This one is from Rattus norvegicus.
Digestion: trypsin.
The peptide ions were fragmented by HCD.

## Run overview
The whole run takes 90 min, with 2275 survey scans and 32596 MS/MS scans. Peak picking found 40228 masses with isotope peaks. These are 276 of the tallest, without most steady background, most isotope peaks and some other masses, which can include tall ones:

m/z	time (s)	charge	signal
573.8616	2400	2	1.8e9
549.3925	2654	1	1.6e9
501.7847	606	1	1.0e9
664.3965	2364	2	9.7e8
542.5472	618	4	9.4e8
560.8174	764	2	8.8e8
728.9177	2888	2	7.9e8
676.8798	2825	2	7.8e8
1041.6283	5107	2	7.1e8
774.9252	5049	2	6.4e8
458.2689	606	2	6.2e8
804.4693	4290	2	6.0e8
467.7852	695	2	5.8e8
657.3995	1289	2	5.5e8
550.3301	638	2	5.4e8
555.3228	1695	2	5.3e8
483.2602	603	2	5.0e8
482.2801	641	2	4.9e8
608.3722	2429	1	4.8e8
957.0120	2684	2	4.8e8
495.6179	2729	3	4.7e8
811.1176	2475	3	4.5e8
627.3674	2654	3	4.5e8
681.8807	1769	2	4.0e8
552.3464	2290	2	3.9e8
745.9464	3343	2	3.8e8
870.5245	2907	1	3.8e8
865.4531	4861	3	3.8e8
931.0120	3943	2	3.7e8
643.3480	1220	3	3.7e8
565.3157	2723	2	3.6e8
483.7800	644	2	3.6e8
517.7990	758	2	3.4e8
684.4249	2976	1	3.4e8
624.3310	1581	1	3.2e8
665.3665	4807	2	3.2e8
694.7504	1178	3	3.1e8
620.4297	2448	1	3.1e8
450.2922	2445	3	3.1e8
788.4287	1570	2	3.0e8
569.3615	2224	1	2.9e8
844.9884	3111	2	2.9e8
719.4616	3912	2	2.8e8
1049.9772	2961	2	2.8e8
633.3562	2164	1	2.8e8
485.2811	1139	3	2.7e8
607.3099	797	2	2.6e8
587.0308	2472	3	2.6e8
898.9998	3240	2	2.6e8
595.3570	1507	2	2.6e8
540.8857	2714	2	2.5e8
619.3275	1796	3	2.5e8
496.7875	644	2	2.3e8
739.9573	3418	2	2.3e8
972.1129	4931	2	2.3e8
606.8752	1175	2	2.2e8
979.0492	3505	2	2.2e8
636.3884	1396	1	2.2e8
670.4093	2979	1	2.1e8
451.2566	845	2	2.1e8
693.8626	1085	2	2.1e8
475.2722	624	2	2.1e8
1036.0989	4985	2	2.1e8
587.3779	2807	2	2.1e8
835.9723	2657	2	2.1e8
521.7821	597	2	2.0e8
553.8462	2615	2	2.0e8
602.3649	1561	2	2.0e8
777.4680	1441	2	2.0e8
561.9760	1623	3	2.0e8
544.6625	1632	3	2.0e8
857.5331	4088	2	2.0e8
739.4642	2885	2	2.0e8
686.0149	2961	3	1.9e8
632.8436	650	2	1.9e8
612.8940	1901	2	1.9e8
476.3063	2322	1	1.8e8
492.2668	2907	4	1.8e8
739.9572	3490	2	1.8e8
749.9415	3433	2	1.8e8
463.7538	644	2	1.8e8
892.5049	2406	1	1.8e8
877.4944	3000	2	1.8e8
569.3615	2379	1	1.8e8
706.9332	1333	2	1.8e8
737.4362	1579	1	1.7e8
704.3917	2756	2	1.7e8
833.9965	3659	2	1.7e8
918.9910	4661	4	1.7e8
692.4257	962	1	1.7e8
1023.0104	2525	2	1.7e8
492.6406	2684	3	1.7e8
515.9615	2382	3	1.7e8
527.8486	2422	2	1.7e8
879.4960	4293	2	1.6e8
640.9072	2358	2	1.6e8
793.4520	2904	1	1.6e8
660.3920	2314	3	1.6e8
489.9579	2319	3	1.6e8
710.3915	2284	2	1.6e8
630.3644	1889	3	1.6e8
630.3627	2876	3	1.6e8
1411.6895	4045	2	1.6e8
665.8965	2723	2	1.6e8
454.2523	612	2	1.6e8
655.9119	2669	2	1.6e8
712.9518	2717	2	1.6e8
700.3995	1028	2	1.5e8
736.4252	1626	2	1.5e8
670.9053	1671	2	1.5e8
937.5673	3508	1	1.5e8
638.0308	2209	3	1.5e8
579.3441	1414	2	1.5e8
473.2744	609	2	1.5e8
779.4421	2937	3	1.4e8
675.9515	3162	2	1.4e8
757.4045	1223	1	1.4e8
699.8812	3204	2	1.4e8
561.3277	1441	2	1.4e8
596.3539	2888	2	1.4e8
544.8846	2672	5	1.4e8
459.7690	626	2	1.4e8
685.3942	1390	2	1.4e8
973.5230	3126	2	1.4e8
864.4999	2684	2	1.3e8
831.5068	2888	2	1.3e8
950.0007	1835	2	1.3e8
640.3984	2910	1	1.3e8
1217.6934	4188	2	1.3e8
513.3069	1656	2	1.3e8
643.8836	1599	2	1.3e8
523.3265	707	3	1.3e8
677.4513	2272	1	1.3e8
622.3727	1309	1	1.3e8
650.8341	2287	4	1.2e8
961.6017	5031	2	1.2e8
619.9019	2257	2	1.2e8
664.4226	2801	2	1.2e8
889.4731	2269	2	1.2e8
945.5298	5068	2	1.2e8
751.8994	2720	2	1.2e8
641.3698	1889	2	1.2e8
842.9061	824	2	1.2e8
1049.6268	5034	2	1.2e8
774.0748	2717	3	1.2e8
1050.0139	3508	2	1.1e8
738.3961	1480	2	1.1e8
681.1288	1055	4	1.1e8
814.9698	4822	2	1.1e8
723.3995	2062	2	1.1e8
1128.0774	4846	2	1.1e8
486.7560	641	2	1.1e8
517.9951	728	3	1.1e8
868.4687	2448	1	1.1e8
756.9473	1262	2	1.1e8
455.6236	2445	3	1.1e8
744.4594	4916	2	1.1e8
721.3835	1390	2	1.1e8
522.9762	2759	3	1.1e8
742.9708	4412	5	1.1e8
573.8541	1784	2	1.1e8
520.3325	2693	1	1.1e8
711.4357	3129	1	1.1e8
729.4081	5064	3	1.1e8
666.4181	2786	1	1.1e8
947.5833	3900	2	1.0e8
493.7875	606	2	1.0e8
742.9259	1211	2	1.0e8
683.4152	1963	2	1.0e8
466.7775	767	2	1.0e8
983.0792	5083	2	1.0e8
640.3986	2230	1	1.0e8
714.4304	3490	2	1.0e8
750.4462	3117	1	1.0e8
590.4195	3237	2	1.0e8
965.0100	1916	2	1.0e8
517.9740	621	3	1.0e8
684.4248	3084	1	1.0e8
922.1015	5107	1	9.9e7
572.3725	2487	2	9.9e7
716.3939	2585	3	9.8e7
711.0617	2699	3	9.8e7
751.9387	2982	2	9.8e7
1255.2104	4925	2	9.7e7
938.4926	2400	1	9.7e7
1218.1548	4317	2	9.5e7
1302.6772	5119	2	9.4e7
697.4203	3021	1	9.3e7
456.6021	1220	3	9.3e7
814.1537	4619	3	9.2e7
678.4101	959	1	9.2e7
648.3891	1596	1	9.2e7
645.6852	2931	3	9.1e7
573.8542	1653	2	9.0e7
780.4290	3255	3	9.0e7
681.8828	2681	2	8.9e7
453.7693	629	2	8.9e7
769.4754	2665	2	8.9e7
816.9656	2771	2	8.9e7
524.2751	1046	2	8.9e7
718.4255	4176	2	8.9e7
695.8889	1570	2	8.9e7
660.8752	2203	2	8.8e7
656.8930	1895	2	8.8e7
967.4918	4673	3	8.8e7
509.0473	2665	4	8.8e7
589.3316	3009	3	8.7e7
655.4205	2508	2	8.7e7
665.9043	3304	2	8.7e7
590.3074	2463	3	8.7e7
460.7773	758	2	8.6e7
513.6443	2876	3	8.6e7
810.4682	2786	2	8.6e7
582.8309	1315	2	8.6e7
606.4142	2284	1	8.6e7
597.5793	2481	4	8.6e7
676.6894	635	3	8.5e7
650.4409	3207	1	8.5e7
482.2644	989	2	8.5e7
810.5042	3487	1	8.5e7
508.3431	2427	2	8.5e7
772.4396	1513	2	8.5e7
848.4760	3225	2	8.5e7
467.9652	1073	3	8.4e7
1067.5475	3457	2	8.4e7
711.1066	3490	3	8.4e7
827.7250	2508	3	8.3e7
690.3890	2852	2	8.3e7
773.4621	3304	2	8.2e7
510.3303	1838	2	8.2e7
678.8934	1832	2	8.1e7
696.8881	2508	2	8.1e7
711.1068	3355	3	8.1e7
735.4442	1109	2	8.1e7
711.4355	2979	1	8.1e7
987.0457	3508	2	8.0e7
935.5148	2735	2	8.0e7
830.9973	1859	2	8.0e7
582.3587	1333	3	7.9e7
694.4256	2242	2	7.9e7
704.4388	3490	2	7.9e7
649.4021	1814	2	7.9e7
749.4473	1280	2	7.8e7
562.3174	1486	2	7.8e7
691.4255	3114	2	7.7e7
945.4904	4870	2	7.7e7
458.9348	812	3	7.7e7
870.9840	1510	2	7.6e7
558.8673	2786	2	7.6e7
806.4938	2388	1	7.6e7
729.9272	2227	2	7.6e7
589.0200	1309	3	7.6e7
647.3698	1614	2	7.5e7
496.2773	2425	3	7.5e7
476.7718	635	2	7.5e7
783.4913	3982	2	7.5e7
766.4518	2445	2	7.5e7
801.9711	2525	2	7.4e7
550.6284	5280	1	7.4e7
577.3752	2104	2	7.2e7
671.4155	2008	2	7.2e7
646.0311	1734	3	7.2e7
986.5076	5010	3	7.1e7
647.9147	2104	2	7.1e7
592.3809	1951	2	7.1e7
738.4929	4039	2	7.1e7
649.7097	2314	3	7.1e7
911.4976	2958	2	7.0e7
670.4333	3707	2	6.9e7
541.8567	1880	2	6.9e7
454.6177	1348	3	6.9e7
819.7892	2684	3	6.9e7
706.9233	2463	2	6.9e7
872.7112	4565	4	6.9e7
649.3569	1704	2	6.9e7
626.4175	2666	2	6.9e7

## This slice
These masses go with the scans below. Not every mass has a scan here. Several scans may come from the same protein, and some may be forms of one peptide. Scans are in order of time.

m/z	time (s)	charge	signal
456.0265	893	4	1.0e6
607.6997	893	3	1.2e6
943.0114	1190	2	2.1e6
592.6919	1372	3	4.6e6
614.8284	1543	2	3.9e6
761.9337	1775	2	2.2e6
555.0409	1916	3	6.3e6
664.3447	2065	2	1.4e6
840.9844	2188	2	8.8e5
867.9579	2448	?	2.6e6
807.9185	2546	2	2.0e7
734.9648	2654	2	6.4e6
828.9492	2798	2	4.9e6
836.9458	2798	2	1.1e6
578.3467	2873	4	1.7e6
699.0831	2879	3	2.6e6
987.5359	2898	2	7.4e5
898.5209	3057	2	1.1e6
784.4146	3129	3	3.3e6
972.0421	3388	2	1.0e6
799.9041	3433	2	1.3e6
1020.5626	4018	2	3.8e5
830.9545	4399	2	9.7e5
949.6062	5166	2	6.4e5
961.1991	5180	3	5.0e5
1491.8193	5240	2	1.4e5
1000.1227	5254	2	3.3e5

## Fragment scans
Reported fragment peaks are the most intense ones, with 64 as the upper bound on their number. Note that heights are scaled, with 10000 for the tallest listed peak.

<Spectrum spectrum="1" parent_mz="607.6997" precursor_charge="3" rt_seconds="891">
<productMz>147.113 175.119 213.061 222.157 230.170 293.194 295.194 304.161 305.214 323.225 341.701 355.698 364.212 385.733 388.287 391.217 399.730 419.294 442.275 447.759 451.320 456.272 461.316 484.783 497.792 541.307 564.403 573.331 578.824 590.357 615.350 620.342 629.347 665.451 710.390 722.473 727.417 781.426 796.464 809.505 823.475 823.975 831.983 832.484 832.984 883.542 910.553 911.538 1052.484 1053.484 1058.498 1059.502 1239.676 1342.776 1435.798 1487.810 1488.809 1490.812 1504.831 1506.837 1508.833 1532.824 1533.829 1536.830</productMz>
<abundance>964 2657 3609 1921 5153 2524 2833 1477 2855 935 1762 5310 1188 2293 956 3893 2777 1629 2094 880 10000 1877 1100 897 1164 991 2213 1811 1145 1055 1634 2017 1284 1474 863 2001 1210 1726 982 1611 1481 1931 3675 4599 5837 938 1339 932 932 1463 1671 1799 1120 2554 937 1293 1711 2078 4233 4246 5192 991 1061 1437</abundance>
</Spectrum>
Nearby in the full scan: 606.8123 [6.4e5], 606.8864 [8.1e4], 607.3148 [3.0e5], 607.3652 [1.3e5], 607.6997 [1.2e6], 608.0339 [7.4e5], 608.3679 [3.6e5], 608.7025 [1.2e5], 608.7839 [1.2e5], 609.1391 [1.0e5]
First choice: [+304.2071]-REHALTSGTIK[+304.2071] 0.99
Source protein: Elongin-C (Eloc, P83941)
Matched peaks: y1 (451.320); y2 (564.403); y3 (665.451); y4 (722.473); y5 (809.505); y6 (910.553); b1 (461.316); b2 (590.357); b3 (727.417); b3 2+ (364.212); b4 2+ (399.730); b5 (911.538); b5 2+ (456.272); b8 2+ (578.824); b9 2+ (629.347); b2-NH3 (573.331); b3-NH3 (710.390); b3-NH3 2+ (355.698); b4-NH3 (781.426); b4-NH3 2+ (391.217); b5-NH3 2+ (447.759); b6-H2O 2+ (497.792); b7-H2O 2+ (541.307); b9-H2O (1239.676); b9-H2O 2+ (620.342); a5 (883.542); cleaved tag (305.214)

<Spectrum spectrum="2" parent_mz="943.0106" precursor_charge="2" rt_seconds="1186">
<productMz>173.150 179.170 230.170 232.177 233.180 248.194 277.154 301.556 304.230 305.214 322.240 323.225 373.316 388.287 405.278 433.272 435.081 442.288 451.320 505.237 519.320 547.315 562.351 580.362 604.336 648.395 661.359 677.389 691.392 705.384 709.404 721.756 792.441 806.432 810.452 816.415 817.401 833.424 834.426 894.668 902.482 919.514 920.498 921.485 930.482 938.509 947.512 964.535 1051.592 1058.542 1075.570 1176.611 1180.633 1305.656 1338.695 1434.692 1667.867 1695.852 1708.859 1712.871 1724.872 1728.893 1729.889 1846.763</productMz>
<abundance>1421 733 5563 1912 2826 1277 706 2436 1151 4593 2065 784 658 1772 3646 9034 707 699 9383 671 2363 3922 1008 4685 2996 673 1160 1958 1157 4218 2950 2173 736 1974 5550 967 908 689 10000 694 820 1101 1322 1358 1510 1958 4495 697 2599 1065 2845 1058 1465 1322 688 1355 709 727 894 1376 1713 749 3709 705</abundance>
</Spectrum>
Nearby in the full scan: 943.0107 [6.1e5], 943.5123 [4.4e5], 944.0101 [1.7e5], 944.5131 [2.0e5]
First choice: [+304.2071]-QNGTELQTEEK[+304.2071] 0.99
Source protein: Microtubule-associated protein 9 (Map9, D3ZAG3)
Matched peaks: y1 (451.320); y2 (580.362); y3 (709.404); y4 (810.452); y5 (938.509); y6 (1051.592); y7 (1180.633); y9 (1338.695); b1 (433.272); b2 (547.315); b3 (604.336); b4 (705.384); b5 (834.426); b6 (947.512); b7 (1075.570); b8 (1176.611); b9 (1305.656); b10 (1434.692); y2-H2O (562.351); y3-H2O (691.392); y4-H2O (792.441); y5-H2O (920.498); y5-NH3 (921.485); b5-H2O (816.415); b5-NH3 (817.401); b6-NH3 (930.482); b7-NH3 (1058.542); a1 (405.278); a2 (519.320); a4 (677.389); a5 (806.432); a6 (919.514); cleaved tag (305.214)

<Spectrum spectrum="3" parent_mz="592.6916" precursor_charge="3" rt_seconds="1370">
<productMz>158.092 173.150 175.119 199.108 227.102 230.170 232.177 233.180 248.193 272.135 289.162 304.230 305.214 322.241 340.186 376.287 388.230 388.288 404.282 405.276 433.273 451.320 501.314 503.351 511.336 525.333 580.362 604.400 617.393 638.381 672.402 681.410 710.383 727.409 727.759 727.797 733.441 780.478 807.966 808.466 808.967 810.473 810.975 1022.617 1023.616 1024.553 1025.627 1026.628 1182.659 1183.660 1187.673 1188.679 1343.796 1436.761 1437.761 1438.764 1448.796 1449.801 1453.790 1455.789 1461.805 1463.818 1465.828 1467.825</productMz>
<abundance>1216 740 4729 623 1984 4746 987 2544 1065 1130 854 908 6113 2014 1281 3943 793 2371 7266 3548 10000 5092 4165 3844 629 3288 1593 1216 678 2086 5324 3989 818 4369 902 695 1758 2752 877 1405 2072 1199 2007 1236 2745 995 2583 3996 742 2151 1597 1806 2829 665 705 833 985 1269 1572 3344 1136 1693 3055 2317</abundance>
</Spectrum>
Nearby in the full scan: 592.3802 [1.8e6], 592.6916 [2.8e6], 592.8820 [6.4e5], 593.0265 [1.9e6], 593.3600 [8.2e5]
First choice: [+304.2071]-QPSK[+304.2071]PEIVNR 0.99
Source protein: CD166 antigen (Alcam, O35112)
Matched peaks: y1 (175.119); y2 (289.162); y3 (388.230); y4 (501.314); y6 (727.409); y7 2+ (580.362); y9 (1343.796); y9 2+ (672.402); b1 (433.273); b4 2+ (525.333); b6 2+ (638.381); y1-NH3 (158.092); y2-NH3 (272.135); y6-NH3 (710.383); a1 (405.276); int. PEI (340.186); int. PSK[+304.2071] (617.393); cleaved tag (305.214)

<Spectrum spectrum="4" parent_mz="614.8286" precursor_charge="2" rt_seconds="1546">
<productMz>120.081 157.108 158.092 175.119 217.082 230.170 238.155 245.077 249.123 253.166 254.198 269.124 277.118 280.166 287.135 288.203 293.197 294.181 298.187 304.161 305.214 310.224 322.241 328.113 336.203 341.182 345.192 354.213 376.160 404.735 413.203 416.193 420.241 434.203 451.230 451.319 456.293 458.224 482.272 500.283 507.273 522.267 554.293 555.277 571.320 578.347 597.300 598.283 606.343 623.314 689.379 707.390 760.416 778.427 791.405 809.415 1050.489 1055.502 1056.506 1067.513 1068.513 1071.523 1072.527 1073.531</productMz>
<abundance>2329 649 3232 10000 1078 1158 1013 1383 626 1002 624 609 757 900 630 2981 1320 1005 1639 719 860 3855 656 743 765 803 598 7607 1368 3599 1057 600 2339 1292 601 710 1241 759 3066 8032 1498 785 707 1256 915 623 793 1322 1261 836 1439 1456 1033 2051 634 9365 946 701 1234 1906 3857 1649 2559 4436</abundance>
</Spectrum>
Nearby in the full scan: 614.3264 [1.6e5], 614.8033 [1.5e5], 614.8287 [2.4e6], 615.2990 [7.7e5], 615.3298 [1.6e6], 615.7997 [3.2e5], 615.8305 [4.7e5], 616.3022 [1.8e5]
First choice: [+304.2071]-DSVTAFER 0.99
Source protein: Microtubule-associated protein 9 (Map9, D3ZAG3)
Matched peaks: y1 (175.119); y2 (304.161); y3 (451.230); y4 (522.267); y5 (623.314); y7 (809.415); b1 (420.241); b2 (507.273); b3 (606.343); b4 (707.390); b5 (778.427); y1-H2O (157.108); y1-NH3 (158.092); y2-NH3 (287.135); y3-NH3 (434.203); y7-H2O (791.405); b4-H2O (689.379); b5-H2O (760.416); a3 (578.347); immonium F (120.081); cleaved tag (305.214)

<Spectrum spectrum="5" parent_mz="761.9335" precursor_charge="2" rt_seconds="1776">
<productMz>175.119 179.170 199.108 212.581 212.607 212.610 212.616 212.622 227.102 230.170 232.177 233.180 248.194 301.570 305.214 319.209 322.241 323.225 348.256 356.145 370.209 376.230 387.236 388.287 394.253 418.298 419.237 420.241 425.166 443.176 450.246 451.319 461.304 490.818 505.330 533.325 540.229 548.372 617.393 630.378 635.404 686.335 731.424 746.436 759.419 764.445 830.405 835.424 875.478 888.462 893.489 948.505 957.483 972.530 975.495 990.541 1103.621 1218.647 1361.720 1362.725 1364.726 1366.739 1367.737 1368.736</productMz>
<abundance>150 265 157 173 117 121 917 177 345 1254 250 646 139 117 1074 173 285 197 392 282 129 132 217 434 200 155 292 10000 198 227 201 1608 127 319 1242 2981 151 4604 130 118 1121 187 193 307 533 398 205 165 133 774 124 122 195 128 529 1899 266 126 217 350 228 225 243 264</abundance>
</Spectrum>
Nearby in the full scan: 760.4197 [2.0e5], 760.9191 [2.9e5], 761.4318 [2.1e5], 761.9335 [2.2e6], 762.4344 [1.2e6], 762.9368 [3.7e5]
First choice: [+304.2071]-DIPEESPK[+304.2071] 0.99
Source protein: Guanine nucleotide-binding protein-like 3 (Gnl3, Q811S9)
Matched peaks: y1 (451.319); y2 (548.372); y3 (635.404); y4 (764.445); y5 (893.489); y6 (990.541); y7 (1103.621); b1 (420.241); b2 (533.325); b3 (630.378); b4 (759.419); b5 (888.462); b6 (975.495); y3-H2O (617.393); y4-H2O (746.436); y5-H2O (875.478); y6-H2O (972.530); b6-H2O (957.483); a2 (505.330); a4 (731.424); int. PE-CO (199.108); int. PE (227.102); int. PEE (356.145); int. PEES (443.176); int. PEESP (540.229); cleaved tag (305.214)

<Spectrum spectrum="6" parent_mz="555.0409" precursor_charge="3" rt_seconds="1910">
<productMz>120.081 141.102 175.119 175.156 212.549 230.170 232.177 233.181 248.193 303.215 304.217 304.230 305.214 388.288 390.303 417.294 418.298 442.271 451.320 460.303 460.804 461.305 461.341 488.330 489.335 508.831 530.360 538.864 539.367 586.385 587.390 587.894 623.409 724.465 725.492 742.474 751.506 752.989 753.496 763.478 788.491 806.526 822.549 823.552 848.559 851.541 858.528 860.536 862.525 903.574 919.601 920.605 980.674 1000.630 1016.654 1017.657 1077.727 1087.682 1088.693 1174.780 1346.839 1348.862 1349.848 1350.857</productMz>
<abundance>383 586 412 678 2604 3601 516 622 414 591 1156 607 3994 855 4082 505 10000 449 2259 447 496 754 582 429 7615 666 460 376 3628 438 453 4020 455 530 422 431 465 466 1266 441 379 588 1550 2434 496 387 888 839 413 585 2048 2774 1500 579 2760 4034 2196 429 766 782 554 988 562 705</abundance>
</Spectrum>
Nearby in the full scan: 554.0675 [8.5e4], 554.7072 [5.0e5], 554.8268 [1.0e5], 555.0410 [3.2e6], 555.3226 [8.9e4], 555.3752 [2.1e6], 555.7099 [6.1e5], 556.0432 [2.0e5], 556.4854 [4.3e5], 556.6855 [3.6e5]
First choice: [+304.2071]-LAPPPK[+304.2071]K[+304.2071] 0.95
Source protein: Astrocytic phosphoprotein PEA-15 (Pea15, Q5U318)
Matched peaks: y1 (451.320); y3 (980.674); y4 (1077.727); y4 2+ (539.367); y5 (1174.780); y5 2+ (587.894); y6 2+ (623.409); b1 (418.298); b2 (489.335); b3 (586.385); a1 (390.303); a2 (461.341); int. PK[+304.2071] (530.360); int. PPPK[+304.2071] (724.465); cleaved tag (305.214)

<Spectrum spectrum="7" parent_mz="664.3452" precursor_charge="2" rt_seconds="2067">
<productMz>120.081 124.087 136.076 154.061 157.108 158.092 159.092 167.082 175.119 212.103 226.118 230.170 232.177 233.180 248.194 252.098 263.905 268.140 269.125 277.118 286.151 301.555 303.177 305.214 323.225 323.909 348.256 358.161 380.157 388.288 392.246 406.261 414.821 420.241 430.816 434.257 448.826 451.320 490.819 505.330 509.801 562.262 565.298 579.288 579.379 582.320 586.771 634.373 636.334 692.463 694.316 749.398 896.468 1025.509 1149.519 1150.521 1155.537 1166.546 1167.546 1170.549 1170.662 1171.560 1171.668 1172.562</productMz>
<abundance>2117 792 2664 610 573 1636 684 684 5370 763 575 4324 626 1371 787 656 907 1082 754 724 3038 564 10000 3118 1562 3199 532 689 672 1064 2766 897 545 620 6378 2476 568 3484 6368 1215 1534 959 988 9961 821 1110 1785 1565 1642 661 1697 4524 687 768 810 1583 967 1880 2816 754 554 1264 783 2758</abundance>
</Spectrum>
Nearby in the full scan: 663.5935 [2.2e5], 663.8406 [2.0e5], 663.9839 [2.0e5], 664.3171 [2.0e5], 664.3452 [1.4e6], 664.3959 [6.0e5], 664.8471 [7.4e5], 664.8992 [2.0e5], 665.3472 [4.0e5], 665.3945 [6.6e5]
First choice: [+304.2071]-SLEDFEQR 0.99
Source protein: Nuclear distribution protein nudE-like 1 (Ndel1, Q78PB6) (or a close relative)
Matched peaks: y1 (175.119); y2 (303.177); y4 (579.288); y5 (694.316); b1 (392.246); b2 (505.330); b3 (634.373); b4 (749.398); b5 (896.468); b6 (1025.509); y1-H2O (157.108); y1-NH3 (158.092); y2-NH3 (286.151); y4-NH3 (562.262); int. LED (358.161); immonium F (120.081); cleaved tag (305.214)

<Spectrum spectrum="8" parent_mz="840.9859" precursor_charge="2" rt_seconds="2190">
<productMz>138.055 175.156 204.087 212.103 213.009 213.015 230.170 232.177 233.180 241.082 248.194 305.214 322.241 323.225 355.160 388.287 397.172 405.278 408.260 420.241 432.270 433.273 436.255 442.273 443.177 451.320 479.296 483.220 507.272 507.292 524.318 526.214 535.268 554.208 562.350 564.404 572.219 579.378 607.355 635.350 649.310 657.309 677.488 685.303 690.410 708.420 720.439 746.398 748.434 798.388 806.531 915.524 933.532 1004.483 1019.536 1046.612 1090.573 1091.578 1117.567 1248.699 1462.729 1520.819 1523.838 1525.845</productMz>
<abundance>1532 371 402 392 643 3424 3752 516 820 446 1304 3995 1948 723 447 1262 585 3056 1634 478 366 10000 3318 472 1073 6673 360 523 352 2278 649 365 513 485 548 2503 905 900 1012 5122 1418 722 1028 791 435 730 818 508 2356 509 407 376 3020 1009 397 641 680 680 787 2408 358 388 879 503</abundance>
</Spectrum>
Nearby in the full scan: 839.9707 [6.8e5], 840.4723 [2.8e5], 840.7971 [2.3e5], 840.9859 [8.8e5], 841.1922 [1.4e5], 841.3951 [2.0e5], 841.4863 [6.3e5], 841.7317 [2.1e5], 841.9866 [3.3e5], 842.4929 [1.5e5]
First choice: [+304.2071]-QPSEEEIIK[+304.2071] 0.99
Source protein: Astrocytic phosphoprotein PEA-15 (Pea15, Q5U318)
Matched peaks: y1 (451.320); y2 (564.404); y3 (677.488); y4 (806.531); y8 (1248.699); b1 (433.273); b4 (746.398); b6 (1004.483); b7 (1117.567); y6-H2O (1046.612); a1 (405.278); int. PSEE (443.177); int. PSEEE (572.219); int. PSEEEI (685.303); cleaved tag (305.214)

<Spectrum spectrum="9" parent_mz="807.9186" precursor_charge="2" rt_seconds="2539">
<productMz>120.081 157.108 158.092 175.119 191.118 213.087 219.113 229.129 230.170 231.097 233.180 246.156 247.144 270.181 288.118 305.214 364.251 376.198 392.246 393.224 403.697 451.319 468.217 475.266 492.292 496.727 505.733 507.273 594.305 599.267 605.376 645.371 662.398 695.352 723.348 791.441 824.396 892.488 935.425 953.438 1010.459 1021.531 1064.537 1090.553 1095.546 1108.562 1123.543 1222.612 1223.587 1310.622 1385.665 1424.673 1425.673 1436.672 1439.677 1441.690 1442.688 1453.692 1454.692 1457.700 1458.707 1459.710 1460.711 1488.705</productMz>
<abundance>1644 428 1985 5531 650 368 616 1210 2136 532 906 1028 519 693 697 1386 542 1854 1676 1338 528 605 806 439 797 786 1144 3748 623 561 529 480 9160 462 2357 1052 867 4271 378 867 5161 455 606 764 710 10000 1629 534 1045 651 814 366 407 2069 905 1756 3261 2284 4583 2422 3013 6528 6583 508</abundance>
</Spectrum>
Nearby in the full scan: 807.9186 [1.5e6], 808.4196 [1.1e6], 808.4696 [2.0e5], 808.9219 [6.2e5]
First choice: [+304.2071]-SDSETEGLVFAR 0.99
Source protein: Band 4.1-like protein 1 (Epb41l1, Q9WTP0)
Matched peaks: y1 (175.119); y2 (246.156); y3 (393.224); y4 (492.292); y5 (605.376); y6 (662.398); y7 (791.441); y8 (892.488); y9 (1021.531); y10 (1108.562); y11 (1223.587); b1 (392.246); b2 (507.273); b3 (594.305); b4 (723.348); b5 (824.396); b6 (953.438); b7 (1010.459); b8 (1123.543); b9 (1222.612); y1-H2O (157.108); y1-NH3 (158.092); y2-NH3 (229.129); y3-NH3 (376.198); y4-NH3 (475.266); y6-NH3 (645.371); y10-H2O (1090.553); b6-H2O (935.425); a1 (364.251); a4 (695.352); a8 (1095.546); int. FA-CO (191.118); int. ET-H2O (213.087); int. FA (219.113); int. ET (231.097); int. VF (247.144); int. GLV (270.181); int. TEG (288.118); immonium F (120.081); cleaved tag (305.214)

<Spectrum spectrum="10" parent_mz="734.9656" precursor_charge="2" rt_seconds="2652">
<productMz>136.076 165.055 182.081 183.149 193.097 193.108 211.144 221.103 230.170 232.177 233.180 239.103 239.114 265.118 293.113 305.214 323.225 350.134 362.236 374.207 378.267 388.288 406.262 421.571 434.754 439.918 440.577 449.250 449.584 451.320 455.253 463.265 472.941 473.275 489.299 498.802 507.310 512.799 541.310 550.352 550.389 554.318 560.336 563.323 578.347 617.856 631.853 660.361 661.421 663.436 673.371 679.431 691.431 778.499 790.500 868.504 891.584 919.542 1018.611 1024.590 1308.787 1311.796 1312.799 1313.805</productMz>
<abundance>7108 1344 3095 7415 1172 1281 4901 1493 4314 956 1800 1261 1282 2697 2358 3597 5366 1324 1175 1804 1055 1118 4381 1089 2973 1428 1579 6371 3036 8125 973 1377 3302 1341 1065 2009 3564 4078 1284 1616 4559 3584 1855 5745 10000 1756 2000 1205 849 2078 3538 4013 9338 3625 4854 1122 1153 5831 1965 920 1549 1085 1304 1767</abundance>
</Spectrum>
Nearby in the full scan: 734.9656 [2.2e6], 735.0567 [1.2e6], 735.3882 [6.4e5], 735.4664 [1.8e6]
First choice: [+304.2071]-TTAIVEVK[+304.2071] 0.99
Source protein: Bridge-like lipid transfer protein family member 1 (Bltp1, F1LVK0)
Matched peaks: y1 (451.320); y2 (550.389); y3 (679.431); y4 (778.499); y5 (891.584); b1 (406.262); b2 (507.310); b3 (578.347); b4 (691.431); b5 (790.500); b6 (919.542); b7 (1018.611); y3-H2O (661.421); b2-H2O (489.299); b3-H2O (560.336); a1 (378.267); a3 (550.352); a4 (663.436); cleaved tag (305.214)

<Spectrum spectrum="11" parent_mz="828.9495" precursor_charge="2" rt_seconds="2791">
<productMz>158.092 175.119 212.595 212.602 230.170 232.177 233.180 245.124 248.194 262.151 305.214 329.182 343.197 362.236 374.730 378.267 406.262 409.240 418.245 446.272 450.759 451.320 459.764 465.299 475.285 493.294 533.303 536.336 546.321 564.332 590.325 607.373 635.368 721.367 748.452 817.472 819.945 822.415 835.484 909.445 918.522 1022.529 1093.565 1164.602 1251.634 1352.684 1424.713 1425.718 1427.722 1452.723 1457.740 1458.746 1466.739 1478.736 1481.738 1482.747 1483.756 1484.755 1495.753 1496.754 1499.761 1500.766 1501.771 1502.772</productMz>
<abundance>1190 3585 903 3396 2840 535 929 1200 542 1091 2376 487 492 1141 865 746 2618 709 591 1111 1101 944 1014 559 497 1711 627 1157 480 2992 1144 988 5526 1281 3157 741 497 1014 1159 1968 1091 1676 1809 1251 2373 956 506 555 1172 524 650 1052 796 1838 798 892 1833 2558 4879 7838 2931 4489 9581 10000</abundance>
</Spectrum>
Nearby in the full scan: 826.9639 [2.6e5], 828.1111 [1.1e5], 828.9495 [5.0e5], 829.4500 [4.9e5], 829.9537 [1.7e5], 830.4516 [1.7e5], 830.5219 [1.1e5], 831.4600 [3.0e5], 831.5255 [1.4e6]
First choice: [+304.2071]-TSAALSTMGSAISR 0.99
Source protein: Tumor protein D54 (Tpd52l2, Q6PCT3)
Matched peaks: y1 (175.119); y2 (262.151); y4 (446.272); y5 (533.303); y6 (590.325); y7 (721.367); y8 (822.415); y9 (909.445); y10 (1022.529); y11 (1093.565); y12 (1164.602); y13 (1251.634); b1 (406.262); b2 (493.294); b3 (564.332); b4 (635.368); b5 (748.452); b6 (835.484); y1-NH3 (158.092); y2-NH3 (245.124); b2-H2O (475.285); b3-H2O (546.321); b6-H2O (817.472); b7-H2O (918.522); a1 (378.267); a2 (465.299); a3 (536.336); a4 (607.373); parent-H2O 2+ (819.945); int. GSAI (329.182); int. SAAL (343.197); cleaved tag (305.214)

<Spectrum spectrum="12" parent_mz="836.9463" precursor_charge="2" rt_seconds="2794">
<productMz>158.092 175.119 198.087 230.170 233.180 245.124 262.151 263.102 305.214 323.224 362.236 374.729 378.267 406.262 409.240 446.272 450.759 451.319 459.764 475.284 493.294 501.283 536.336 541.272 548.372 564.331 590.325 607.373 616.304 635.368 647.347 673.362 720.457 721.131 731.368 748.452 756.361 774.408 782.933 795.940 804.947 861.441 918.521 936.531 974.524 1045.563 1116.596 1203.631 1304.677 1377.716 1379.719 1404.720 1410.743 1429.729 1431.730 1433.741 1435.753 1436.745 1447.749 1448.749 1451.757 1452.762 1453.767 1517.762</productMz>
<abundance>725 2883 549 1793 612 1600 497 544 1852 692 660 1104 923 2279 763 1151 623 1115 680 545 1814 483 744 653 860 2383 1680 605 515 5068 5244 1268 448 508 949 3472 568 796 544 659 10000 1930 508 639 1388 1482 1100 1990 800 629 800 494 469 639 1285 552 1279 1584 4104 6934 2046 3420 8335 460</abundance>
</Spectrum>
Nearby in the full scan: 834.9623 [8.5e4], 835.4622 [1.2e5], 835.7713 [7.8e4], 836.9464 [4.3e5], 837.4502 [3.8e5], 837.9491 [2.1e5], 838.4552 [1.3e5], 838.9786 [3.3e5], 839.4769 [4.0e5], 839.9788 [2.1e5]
Relative to scan 11, this peptide measures about 15.99 Da heavier. Shared peaks include scan 11's b2, b3, b4, b5, y1, y2, y4 and y6.
First choice: [+304.2071]-TSAALSTM[+15.9949]GSAISR 0.99
Source protein: Tumor protein D54 (Tpd52l2, Q6PCT3)
Matched peaks: y1 (175.119); y2 (262.151); y4 (446.272); y6 (590.325); b1 (406.262); b2 (493.294); b3 (564.331); b4 (635.368); b5 (748.452); b7 (936.531); y1-NH3 (158.092); y2-NH3 (245.124); y7-CH4SO (673.362); y8-CH4SO (774.408); y9-CH4SO (861.441); y10-CH4SO (974.524); y11-CH4SO (1045.563); y12-CH4SO (1116.596); y13-CH4SO (1203.631); b2-H2O (475.284); b7-H2O (918.521); a1 (378.267); a3 (536.336); a4 (607.373); a5 (720.457); parent-CH4SO 2+ (804.947); cleaved tag (305.214)

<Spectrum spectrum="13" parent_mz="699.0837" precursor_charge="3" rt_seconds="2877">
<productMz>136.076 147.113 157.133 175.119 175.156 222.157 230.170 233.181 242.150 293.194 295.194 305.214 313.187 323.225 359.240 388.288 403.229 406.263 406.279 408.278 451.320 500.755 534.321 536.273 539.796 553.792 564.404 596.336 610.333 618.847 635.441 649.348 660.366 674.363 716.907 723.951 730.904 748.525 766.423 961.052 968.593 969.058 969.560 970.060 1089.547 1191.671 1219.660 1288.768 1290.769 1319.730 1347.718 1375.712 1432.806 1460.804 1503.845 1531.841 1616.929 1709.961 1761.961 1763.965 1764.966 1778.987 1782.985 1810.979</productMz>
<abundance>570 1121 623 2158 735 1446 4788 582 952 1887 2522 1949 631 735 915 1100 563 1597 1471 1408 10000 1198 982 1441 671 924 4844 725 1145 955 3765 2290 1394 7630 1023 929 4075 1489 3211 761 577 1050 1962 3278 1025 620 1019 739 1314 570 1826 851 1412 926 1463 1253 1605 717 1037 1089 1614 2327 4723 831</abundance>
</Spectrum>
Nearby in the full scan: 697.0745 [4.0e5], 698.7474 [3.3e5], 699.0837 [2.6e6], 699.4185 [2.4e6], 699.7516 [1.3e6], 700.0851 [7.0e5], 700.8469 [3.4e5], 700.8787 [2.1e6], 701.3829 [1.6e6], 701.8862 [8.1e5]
First choice: [+304.2071]-TQDRETALQLAIK[+304.2071] 0.99
Source protein: Rabankyrin-5 (Ankfy1, D4A1J6)
Matched peaks: y1 (451.320); y2 (564.404); y3 (635.441); y4 (748.525); y10 2+ (723.951); b1 (406.263); b2 (534.321); b3 (649.348); b4 2+ (403.229); b7 2+ (553.792); b8 (1219.660); b8 2+ (610.333); b9 (1347.718); b9 2+ (674.363); b10 (1460.804); b10 2+ (730.904); b11 (1531.841); b11 2+ (766.423); b7-NH3 (1089.547); a8 (1191.671); a9 (1319.730); a10 (1432.806); a11 (1503.845); int. LQ (242.150); int. ALQ (313.187); cleaved tag (305.214)

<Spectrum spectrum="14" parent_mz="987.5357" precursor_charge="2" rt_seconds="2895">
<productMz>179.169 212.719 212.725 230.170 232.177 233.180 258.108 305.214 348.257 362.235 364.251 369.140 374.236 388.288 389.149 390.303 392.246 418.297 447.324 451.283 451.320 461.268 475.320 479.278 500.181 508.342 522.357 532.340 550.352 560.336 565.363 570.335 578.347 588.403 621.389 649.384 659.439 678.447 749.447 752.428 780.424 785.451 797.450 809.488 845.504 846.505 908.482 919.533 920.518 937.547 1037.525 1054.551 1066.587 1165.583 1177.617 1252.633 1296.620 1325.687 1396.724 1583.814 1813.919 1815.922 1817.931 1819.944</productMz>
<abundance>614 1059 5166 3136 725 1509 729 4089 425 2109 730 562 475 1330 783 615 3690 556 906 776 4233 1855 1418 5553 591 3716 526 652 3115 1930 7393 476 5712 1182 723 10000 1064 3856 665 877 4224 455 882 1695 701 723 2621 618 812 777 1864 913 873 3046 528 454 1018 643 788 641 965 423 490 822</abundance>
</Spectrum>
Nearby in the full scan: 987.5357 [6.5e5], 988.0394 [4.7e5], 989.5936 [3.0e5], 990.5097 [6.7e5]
First choice: [+304.2071]-SSVAMQEQMLGGK[+304.2071] 0.99
Source protein: Neurobeachin (Nbea, A0A8I6AP41)
Matched peaks: y1 (451.320); y2 (508.342); y3 (565.363); y4 (678.447); y5 (809.488); y6 (937.547); y7 (1066.587); y9 (1325.687); y10 (1396.724); b1 (392.246); b2 (479.278); b3 (578.347); b4 (649.384); b5 (780.424); b6 (908.482); b7 (1037.525); b8 (1165.583); b9 (1296.620); y6-NH3 (920.518); y8-NH3 (1177.617); b2-H2O (461.268); b3-H2O (560.336); a1 (364.251); a2 (451.283); a3 (550.352); a4 (621.389); a5 (752.428); int. QE (258.108); int. MQE (389.149); cleaved tag (305.214)

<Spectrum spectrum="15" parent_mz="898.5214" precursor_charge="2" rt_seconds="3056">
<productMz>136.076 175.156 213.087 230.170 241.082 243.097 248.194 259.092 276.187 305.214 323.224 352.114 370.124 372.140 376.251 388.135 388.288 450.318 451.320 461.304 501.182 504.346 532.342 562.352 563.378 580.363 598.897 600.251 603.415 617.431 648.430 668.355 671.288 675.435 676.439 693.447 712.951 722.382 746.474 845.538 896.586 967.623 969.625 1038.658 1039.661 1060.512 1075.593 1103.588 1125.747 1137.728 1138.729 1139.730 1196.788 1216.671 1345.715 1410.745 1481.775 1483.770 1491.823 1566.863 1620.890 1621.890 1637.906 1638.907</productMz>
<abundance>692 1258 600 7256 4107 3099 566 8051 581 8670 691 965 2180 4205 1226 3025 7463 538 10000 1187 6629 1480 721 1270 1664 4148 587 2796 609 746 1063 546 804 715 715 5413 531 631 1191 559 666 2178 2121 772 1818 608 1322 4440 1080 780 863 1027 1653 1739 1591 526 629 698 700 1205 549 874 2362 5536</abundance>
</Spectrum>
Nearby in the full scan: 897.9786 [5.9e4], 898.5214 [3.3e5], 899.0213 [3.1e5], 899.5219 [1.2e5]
First choice: [+42.0106]-AEEEVAK[+304.2071]LEK[+304.2071] 0.99
Source protein: Rabankyrin-5 (Ankfy1, D4A1J6)
Matched peaks: y1 (451.320); y2 (580.363); y3 (693.447); y4 (1125.747); y5 (1196.788); y5 2+ (598.897); y6 2+ (648.430); y7 2+ (712.951); b2 (243.097); b3 (372.140); b4 (501.182); b5 (600.251); b6 (671.288); b7 (1103.588); b8 (1216.671); b9 (1345.715); y2-H2O (562.352); y3-H2O (675.435); a7 (1075.593); int. EEE-H2O (370.124); int. EEE (388.135); int. VAK[+304.2071] (603.415); int. AK[+304.2071]L (617.431); int. AK[+304.2071]LE (746.474); cleaved tag (305.214)

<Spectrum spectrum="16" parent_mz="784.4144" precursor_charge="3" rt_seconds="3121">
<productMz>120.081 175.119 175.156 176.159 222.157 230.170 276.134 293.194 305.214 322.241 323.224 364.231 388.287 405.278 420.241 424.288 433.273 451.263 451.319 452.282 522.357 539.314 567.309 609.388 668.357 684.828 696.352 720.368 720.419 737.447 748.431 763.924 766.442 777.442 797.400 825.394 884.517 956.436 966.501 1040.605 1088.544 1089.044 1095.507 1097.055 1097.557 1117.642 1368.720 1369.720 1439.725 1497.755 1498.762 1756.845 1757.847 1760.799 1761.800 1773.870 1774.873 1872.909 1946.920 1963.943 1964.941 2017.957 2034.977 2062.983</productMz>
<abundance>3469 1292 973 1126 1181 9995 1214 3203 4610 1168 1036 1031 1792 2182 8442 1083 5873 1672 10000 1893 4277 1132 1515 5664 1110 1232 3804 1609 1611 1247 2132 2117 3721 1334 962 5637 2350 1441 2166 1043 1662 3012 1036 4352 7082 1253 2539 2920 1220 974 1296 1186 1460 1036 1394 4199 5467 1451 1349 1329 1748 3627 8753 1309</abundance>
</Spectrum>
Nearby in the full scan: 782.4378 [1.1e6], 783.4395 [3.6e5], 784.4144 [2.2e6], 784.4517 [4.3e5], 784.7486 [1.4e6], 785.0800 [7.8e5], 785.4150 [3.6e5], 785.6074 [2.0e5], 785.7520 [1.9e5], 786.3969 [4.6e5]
First choice: [+304.2071]-DFEEMRQAGVFQSAK[+304.2071] 0.99
Source protein: Cytochrome c oxidase subunit 6C-2 (Cox6c2, P11951)
Matched peaks: y1 (451.319); y2 (522.357); y3 (609.388); y4 (737.447); y5 (884.517); y7 (1040.605); y11 2+ (763.924); y14 2+ (966.501); b1 (420.241); b2 (567.309); b3 (696.352); b4 (825.394); b5 (956.436); b9 2+ (684.828); y4-NH3 (720.419); b6-NH3 (1095.507); a2 (539.314); a3 (668.357); a4 (797.400); immonium F (120.081); cleaved tag (305.214)

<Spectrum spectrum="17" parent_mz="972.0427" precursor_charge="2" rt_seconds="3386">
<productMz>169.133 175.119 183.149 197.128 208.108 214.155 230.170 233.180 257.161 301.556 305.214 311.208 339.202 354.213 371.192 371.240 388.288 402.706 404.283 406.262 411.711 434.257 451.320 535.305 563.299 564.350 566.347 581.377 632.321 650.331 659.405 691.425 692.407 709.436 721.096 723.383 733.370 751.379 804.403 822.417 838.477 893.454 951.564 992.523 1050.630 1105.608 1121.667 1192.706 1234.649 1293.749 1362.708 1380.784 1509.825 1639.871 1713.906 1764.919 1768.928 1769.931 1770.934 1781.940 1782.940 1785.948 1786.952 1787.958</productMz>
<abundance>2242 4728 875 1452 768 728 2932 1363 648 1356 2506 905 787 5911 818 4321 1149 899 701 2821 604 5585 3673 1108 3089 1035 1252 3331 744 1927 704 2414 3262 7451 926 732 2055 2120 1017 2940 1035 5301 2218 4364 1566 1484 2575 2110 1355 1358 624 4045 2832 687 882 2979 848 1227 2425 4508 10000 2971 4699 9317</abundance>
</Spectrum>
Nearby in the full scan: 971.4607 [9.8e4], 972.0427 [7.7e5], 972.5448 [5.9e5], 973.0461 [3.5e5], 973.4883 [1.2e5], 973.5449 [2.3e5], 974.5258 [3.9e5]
First choice: [+304.2071]-EESTAAVLEQPIPVR 0.99
Source protein: Exosome complex component 10 (Exosc10, D4A1X2)
Matched peaks: y1 (175.119); y3 (371.240); y5 (581.377); y6 (709.436); y7 (838.477); y8 (951.564); y9 (1050.630); y10 (1121.667); y11 (1192.706); y12 (1293.749); y13 (1380.784); y14 (1509.825); b1 (434.257); b2 (563.299); b3 (650.331); b4 (751.379); b5 (822.417); b6 (893.454); b7 (992.523); b8 (1105.608); b9 (1234.649); b10 (1362.708); y2-NH3 (257.161); y3-NH3 (354.213); y5-NH3 (564.350); y6-NH3 (692.407); b3-H2O (632.321); b4-H2O (733.370); b5-H2O (804.403); a1 (406.262); a2 (535.305); a4 (723.383); int. PV-CO (169.133); int. PV (197.128); int. QPI (339.202); int. LEQ (371.192); cleaved tag (305.214)

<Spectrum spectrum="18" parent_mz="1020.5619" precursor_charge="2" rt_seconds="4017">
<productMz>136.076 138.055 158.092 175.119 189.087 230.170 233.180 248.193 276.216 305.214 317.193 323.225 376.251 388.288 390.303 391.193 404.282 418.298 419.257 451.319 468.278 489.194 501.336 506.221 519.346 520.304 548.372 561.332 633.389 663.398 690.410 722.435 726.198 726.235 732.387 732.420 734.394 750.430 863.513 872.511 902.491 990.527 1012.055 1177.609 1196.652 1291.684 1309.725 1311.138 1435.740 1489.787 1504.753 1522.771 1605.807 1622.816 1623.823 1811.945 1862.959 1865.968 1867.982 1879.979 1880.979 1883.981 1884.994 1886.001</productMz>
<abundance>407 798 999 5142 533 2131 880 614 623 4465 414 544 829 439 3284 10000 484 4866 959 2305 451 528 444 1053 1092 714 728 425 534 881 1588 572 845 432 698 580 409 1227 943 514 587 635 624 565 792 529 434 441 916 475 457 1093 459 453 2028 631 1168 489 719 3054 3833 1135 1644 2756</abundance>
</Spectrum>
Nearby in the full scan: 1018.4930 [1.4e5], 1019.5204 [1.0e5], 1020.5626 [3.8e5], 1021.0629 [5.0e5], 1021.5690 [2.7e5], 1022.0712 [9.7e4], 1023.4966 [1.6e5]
First choice: [+304.2071]-LTSGSLSTSGILLDSER 0.99
Source protein: DENN domain-containing protein 5A (Dennd5a, G3V7Q0)
Matched peaks: y1 (175.119); y3 (391.193); y4 (506.221); y6 (732.387); y8 (902.491); y11 (1177.609); y16 (1622.816); b1 (418.298); b2 (519.346); b4 (663.398); b5 (750.430); b6 (863.513); y1-NH3 (158.092); y4-NH3 (489.194); y15-NH3 (1504.753); y16-NH3 (1605.807); b2-H2O (501.336); b5-H2O (732.420); a1 (390.303); a5 (722.435); parent-NH3 2+ (1012.055); int. TS (189.087); cleaved tag (305.214)

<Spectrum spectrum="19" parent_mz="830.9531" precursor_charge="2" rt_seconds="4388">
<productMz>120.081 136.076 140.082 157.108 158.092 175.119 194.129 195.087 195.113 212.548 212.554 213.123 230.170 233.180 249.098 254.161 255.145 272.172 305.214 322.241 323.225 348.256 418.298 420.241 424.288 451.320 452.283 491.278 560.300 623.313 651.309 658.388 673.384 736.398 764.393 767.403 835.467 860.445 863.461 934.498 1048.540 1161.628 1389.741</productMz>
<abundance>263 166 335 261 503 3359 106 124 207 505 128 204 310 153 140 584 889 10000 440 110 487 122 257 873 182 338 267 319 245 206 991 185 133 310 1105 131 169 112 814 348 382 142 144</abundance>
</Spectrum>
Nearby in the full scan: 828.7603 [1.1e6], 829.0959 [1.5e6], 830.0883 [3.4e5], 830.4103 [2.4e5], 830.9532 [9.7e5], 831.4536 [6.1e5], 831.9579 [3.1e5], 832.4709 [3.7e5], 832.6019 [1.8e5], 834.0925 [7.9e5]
First choice: [+304.2071]-DAC[+57.0215]LVANILDPR 0.99
Source protein: Vacuolar protein sorting-associated protein 53 homolog (Vps53, A6HGU5)
Matched peaks: y1 (175.119); y2 (272.172); b1 (420.241); b2 (491.278); b3 (651.309); b4 (764.393); b5 (863.461); b6 (934.498); b7 (1048.540); b8 (1161.628); b10 (1389.741); y1-H2O (157.108); y1-NH3 (158.092); y2-H2O (254.161); y2-NH3 (255.145); a3 (623.313); a4 (736.398); a5 (835.467); cleaved tag (305.214)

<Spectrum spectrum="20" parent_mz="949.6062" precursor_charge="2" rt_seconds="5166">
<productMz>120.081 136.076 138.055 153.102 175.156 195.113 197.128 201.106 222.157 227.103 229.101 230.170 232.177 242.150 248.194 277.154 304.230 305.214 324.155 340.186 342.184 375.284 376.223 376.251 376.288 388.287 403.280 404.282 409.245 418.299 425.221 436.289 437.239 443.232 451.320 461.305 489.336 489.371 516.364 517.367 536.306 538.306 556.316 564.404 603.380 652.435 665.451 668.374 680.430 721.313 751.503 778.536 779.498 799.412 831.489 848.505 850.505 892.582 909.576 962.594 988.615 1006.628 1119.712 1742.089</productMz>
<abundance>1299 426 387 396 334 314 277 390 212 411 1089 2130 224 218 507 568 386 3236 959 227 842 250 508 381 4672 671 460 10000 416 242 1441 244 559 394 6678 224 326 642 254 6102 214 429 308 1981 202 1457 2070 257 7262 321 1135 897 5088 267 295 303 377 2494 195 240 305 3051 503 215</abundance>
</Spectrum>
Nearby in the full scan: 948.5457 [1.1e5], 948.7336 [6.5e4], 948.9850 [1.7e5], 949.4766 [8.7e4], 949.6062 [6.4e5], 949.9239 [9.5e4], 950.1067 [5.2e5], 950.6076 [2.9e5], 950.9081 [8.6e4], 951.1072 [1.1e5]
First choice: [+304.2071]-VIYVLPMLTIK[+304.2071] 0.99
Source protein: Leucine--tRNA ligase, cytoplasmic (Lars1, Q5PPJ6)
Matched peaks: y1 (451.320); y2 (564.404); y3 (665.451); y4 (778.536); y5 (909.576); y6 (1006.628); y7 (1119.712); b1 (404.282); b2 (517.367); b3 (680.430); b4 (779.498); b5 (892.582); y6-H2O (988.615); a1 (376.288); a2 (489.371); a3 (652.435); a4 (751.503); int. PM-CO (201.106); int. PM (229.101); int. IY (277.154); int. LPM (342.184); int. IYV (376.223); int. PMLT (443.232); int. PMLTI (556.316); immonium Y (136.076); cleaved tag (305.214)

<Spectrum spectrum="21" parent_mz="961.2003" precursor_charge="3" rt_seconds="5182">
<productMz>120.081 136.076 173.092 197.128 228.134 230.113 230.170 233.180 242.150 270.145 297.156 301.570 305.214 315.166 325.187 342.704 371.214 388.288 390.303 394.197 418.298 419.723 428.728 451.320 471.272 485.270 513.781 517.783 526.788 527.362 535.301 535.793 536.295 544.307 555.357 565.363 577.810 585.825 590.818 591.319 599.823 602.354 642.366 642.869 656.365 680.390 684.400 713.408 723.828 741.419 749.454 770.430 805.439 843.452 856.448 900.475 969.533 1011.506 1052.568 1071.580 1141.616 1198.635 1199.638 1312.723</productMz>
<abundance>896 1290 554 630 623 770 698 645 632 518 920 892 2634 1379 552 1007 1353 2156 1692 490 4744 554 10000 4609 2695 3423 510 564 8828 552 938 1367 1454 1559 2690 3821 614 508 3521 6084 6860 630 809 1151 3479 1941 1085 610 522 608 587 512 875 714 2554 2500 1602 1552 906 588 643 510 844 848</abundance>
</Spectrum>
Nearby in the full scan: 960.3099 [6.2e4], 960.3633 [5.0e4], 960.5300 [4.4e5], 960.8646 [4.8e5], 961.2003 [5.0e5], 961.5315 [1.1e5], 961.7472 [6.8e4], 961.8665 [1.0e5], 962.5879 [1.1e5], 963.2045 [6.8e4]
First choice: [+304.2071]-LHTEREPYK[+304.2071]YNEFDK[+304.2071] 0.50 / something else 0.50
Source protein: Zinc finger protein 431 like 14 (ENSRNOG00000063185, A0A8I6G2V8), if the peptide is right
Matched peaks: y1 (451.320); y3 (713.408); b1 (418.298); b2 (555.357); b5 2+ (471.272); b6 2+ (535.793); b6-H2O (1052.568); b6-H2O 2+ (526.788); a1 (390.303); a2 (527.362); immonium F (120.081); immonium Y (136.076); cleaved tag (305.214); b6 2+ iso1 (536.295)

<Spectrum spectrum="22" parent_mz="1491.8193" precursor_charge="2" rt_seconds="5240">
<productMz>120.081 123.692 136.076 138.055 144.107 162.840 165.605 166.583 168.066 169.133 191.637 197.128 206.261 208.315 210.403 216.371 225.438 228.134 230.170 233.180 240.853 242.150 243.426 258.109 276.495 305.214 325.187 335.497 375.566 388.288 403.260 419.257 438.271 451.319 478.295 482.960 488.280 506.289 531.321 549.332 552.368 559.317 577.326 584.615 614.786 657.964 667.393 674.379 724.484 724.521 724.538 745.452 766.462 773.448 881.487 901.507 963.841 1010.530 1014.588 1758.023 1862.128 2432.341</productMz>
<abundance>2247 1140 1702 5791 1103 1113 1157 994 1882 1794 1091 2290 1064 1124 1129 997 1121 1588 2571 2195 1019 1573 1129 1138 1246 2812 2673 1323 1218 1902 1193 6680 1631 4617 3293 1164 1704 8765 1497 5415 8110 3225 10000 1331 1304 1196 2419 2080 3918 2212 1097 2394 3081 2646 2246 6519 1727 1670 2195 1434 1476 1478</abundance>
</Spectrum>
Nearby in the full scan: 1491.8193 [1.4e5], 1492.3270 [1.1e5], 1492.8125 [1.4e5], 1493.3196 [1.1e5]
First choice: [+304.2071]-NSAPVQILQEYVNLVEDVDTK[+304.2071] 0.99
Source protein: Spermatogenesis-defective protein 39 homolog (Vipas39, Q5PQN6)
Matched peaks: y1 (451.319); y2 (552.368); y3 (667.393); y4 (766.462); y5 (881.487); y6 (1010.530); b1 (419.257); b2 (506.289); b3 (577.326); b4 (674.379); b5 (773.448); b6 (901.507); b7 (1014.588); b2-H2O (488.280); b3-H2O (559.317); a2 (478.295); a3 (549.332); a5 (745.452); int. PV-CO (169.133); int. PV (197.128); int. VQ (228.134); int. QI (242.150); int. QE (258.109); int. PVQ (325.187); int. PVQI (438.271); immonium Y (136.076); cleaved tag (305.214)

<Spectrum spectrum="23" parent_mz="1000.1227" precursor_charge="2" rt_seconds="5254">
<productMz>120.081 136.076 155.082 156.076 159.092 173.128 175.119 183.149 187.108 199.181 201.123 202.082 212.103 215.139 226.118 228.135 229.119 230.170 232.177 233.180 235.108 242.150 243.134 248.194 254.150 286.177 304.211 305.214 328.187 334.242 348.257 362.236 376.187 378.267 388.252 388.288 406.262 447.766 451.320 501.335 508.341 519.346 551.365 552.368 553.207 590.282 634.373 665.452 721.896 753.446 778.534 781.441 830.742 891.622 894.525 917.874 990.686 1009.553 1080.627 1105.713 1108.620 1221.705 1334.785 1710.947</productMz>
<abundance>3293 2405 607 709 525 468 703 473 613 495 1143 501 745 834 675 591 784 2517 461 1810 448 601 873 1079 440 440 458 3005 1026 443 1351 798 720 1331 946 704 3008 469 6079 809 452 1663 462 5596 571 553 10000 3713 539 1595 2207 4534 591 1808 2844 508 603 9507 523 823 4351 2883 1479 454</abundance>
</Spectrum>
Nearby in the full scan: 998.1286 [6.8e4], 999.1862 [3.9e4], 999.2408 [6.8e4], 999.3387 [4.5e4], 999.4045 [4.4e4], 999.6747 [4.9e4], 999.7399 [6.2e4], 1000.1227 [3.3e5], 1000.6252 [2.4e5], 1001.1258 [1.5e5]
First choice: [+304.2071]-TLDFIDVLLLTK[+304.2071] 0.99
Source protein: Cytochrome P450 4F1 (Cyp4f1, P33274) (or a close relative)
Matched peaks: y1 (451.320); y2 (552.368); y3 (665.452); y4 (778.534); y5 (891.622); y6 (990.686); y7 (1105.713); b1 (406.262); b2 (519.346); b3 (634.373); b4 (781.441); b5 (894.525); b6 (1009.553); b7 (1108.620); b8 (1221.705); b9 (1334.785); b2-H2O (501.335); a1 (378.267); a4 (753.446); a7 (1080.627); int. LD-CO (201.123); int. LT (215.139); int. LD (229.119); int. IDV (328.187); int. LDF (376.187); immonium F (120.081); cleaved tag (305.214)

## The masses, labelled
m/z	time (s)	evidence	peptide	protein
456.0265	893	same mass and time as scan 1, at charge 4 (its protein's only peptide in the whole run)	[+304.2071]-REHALTSGTIK[+304.2071]	Eloc (rests on one peptide)
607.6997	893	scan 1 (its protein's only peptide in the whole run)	[+304.2071]-REHALTSGTIK[+304.2071]	Eloc (rests on one peptide)
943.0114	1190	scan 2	[+304.2071]-QNGTELQTEEK[+304.2071]	Map9
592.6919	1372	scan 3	[+304.2071]-QPSK[+304.2071]PEIVNR	Alcam
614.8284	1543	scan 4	[+304.2071]-DSVTAFER	Map9
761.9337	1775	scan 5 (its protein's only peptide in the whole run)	[+304.2071]-DIPEESPK[+304.2071]	Gnl3 (rests on one peptide)
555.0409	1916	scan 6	[+304.2071]-LAPPPK[+304.2071]K[+304.2071]	Pea15
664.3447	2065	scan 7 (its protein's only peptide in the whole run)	[+304.2071]-SLEDFEQR	Ndel1 (or a close relative) (rests on one peptide)
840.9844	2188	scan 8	[+304.2071]-QPSEEEIIK[+304.2071]	Pea15
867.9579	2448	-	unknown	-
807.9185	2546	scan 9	[+304.2071]-SDSETEGLVFAR	Epb41l1
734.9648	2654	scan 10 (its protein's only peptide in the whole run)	[+304.2071]-TTAIVEVK[+304.2071]	Bltp1 (rests on one peptide)
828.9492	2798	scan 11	[+304.2071]-TSAALSTMGSAISR	Tpd52l2
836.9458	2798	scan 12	[+304.2071]-TSAALSTM[+15.9949]GSAISR	Tpd52l2
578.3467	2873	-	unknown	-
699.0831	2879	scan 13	[+304.2071]-TQDRETALQLAIK[+304.2071]	Ankfy1
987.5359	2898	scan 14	[+304.2071]-SSVAMQEQMLGGK[+304.2071]	Nbea
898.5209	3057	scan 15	[+42.0106]-AEEEVAK[+304.2071]LEK[+304.2071]	Ankfy1
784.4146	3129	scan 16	[+304.2071]-DFEEMRQAGVFQSAK[+304.2071]	Cox6c2
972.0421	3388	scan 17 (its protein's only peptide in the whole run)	[+304.2071]-EESTAAVLEQPIPVR	Exosc10 (rests on one peptide)
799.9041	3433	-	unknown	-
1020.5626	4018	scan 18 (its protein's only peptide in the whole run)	[+304.2071]-LTSGSLSTSGILLDSER	Dennd5a (rests on one peptide)
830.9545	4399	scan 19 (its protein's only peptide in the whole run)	[+304.2071]-DAC[+57.0215]LVANILDPR	Vps53 (rests on one peptide)
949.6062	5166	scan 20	[+304.2071]-VIYVLPMLTIK[+304.2071]	Lars1
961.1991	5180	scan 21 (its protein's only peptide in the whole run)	[+304.2071]-LHTEREPYK[+304.2071]YNEFDK[+304.2071] (uncertain)	Zinc finger protein 431 like 14 (A0A8I6G2V8), if the peptide is right (rests on one peptide)
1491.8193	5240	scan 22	[+304.2071]-NSAPVQILQEYVNLVEDVDTK[+304.2071]	Vipas39
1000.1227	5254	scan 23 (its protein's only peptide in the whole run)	[+304.2071]-TLDFIDVLLLTK[+304.2071]	Cyp4f1 (or a close relative) (rests on one peptide)

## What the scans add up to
- Scans 2 and 4: 2 peptides of Microtubule-associated protein 9 (Map9, D3ZAG3). These scans cover residues 217-227 and 554-561 of its 646 residues.
- Scans 6 and 8: 2 peptides of Astrocytic phosphoprotein PEA-15 (Pea15, Q5U318). These scans cover residues 114-129 of its 130 residues.
- Scans 13 and 15: 2 peptides of Rabankyrin-5 (Ankfy1, D4A1J6). These scans cover residues 2-11 and 652-664 of its 1169 residues.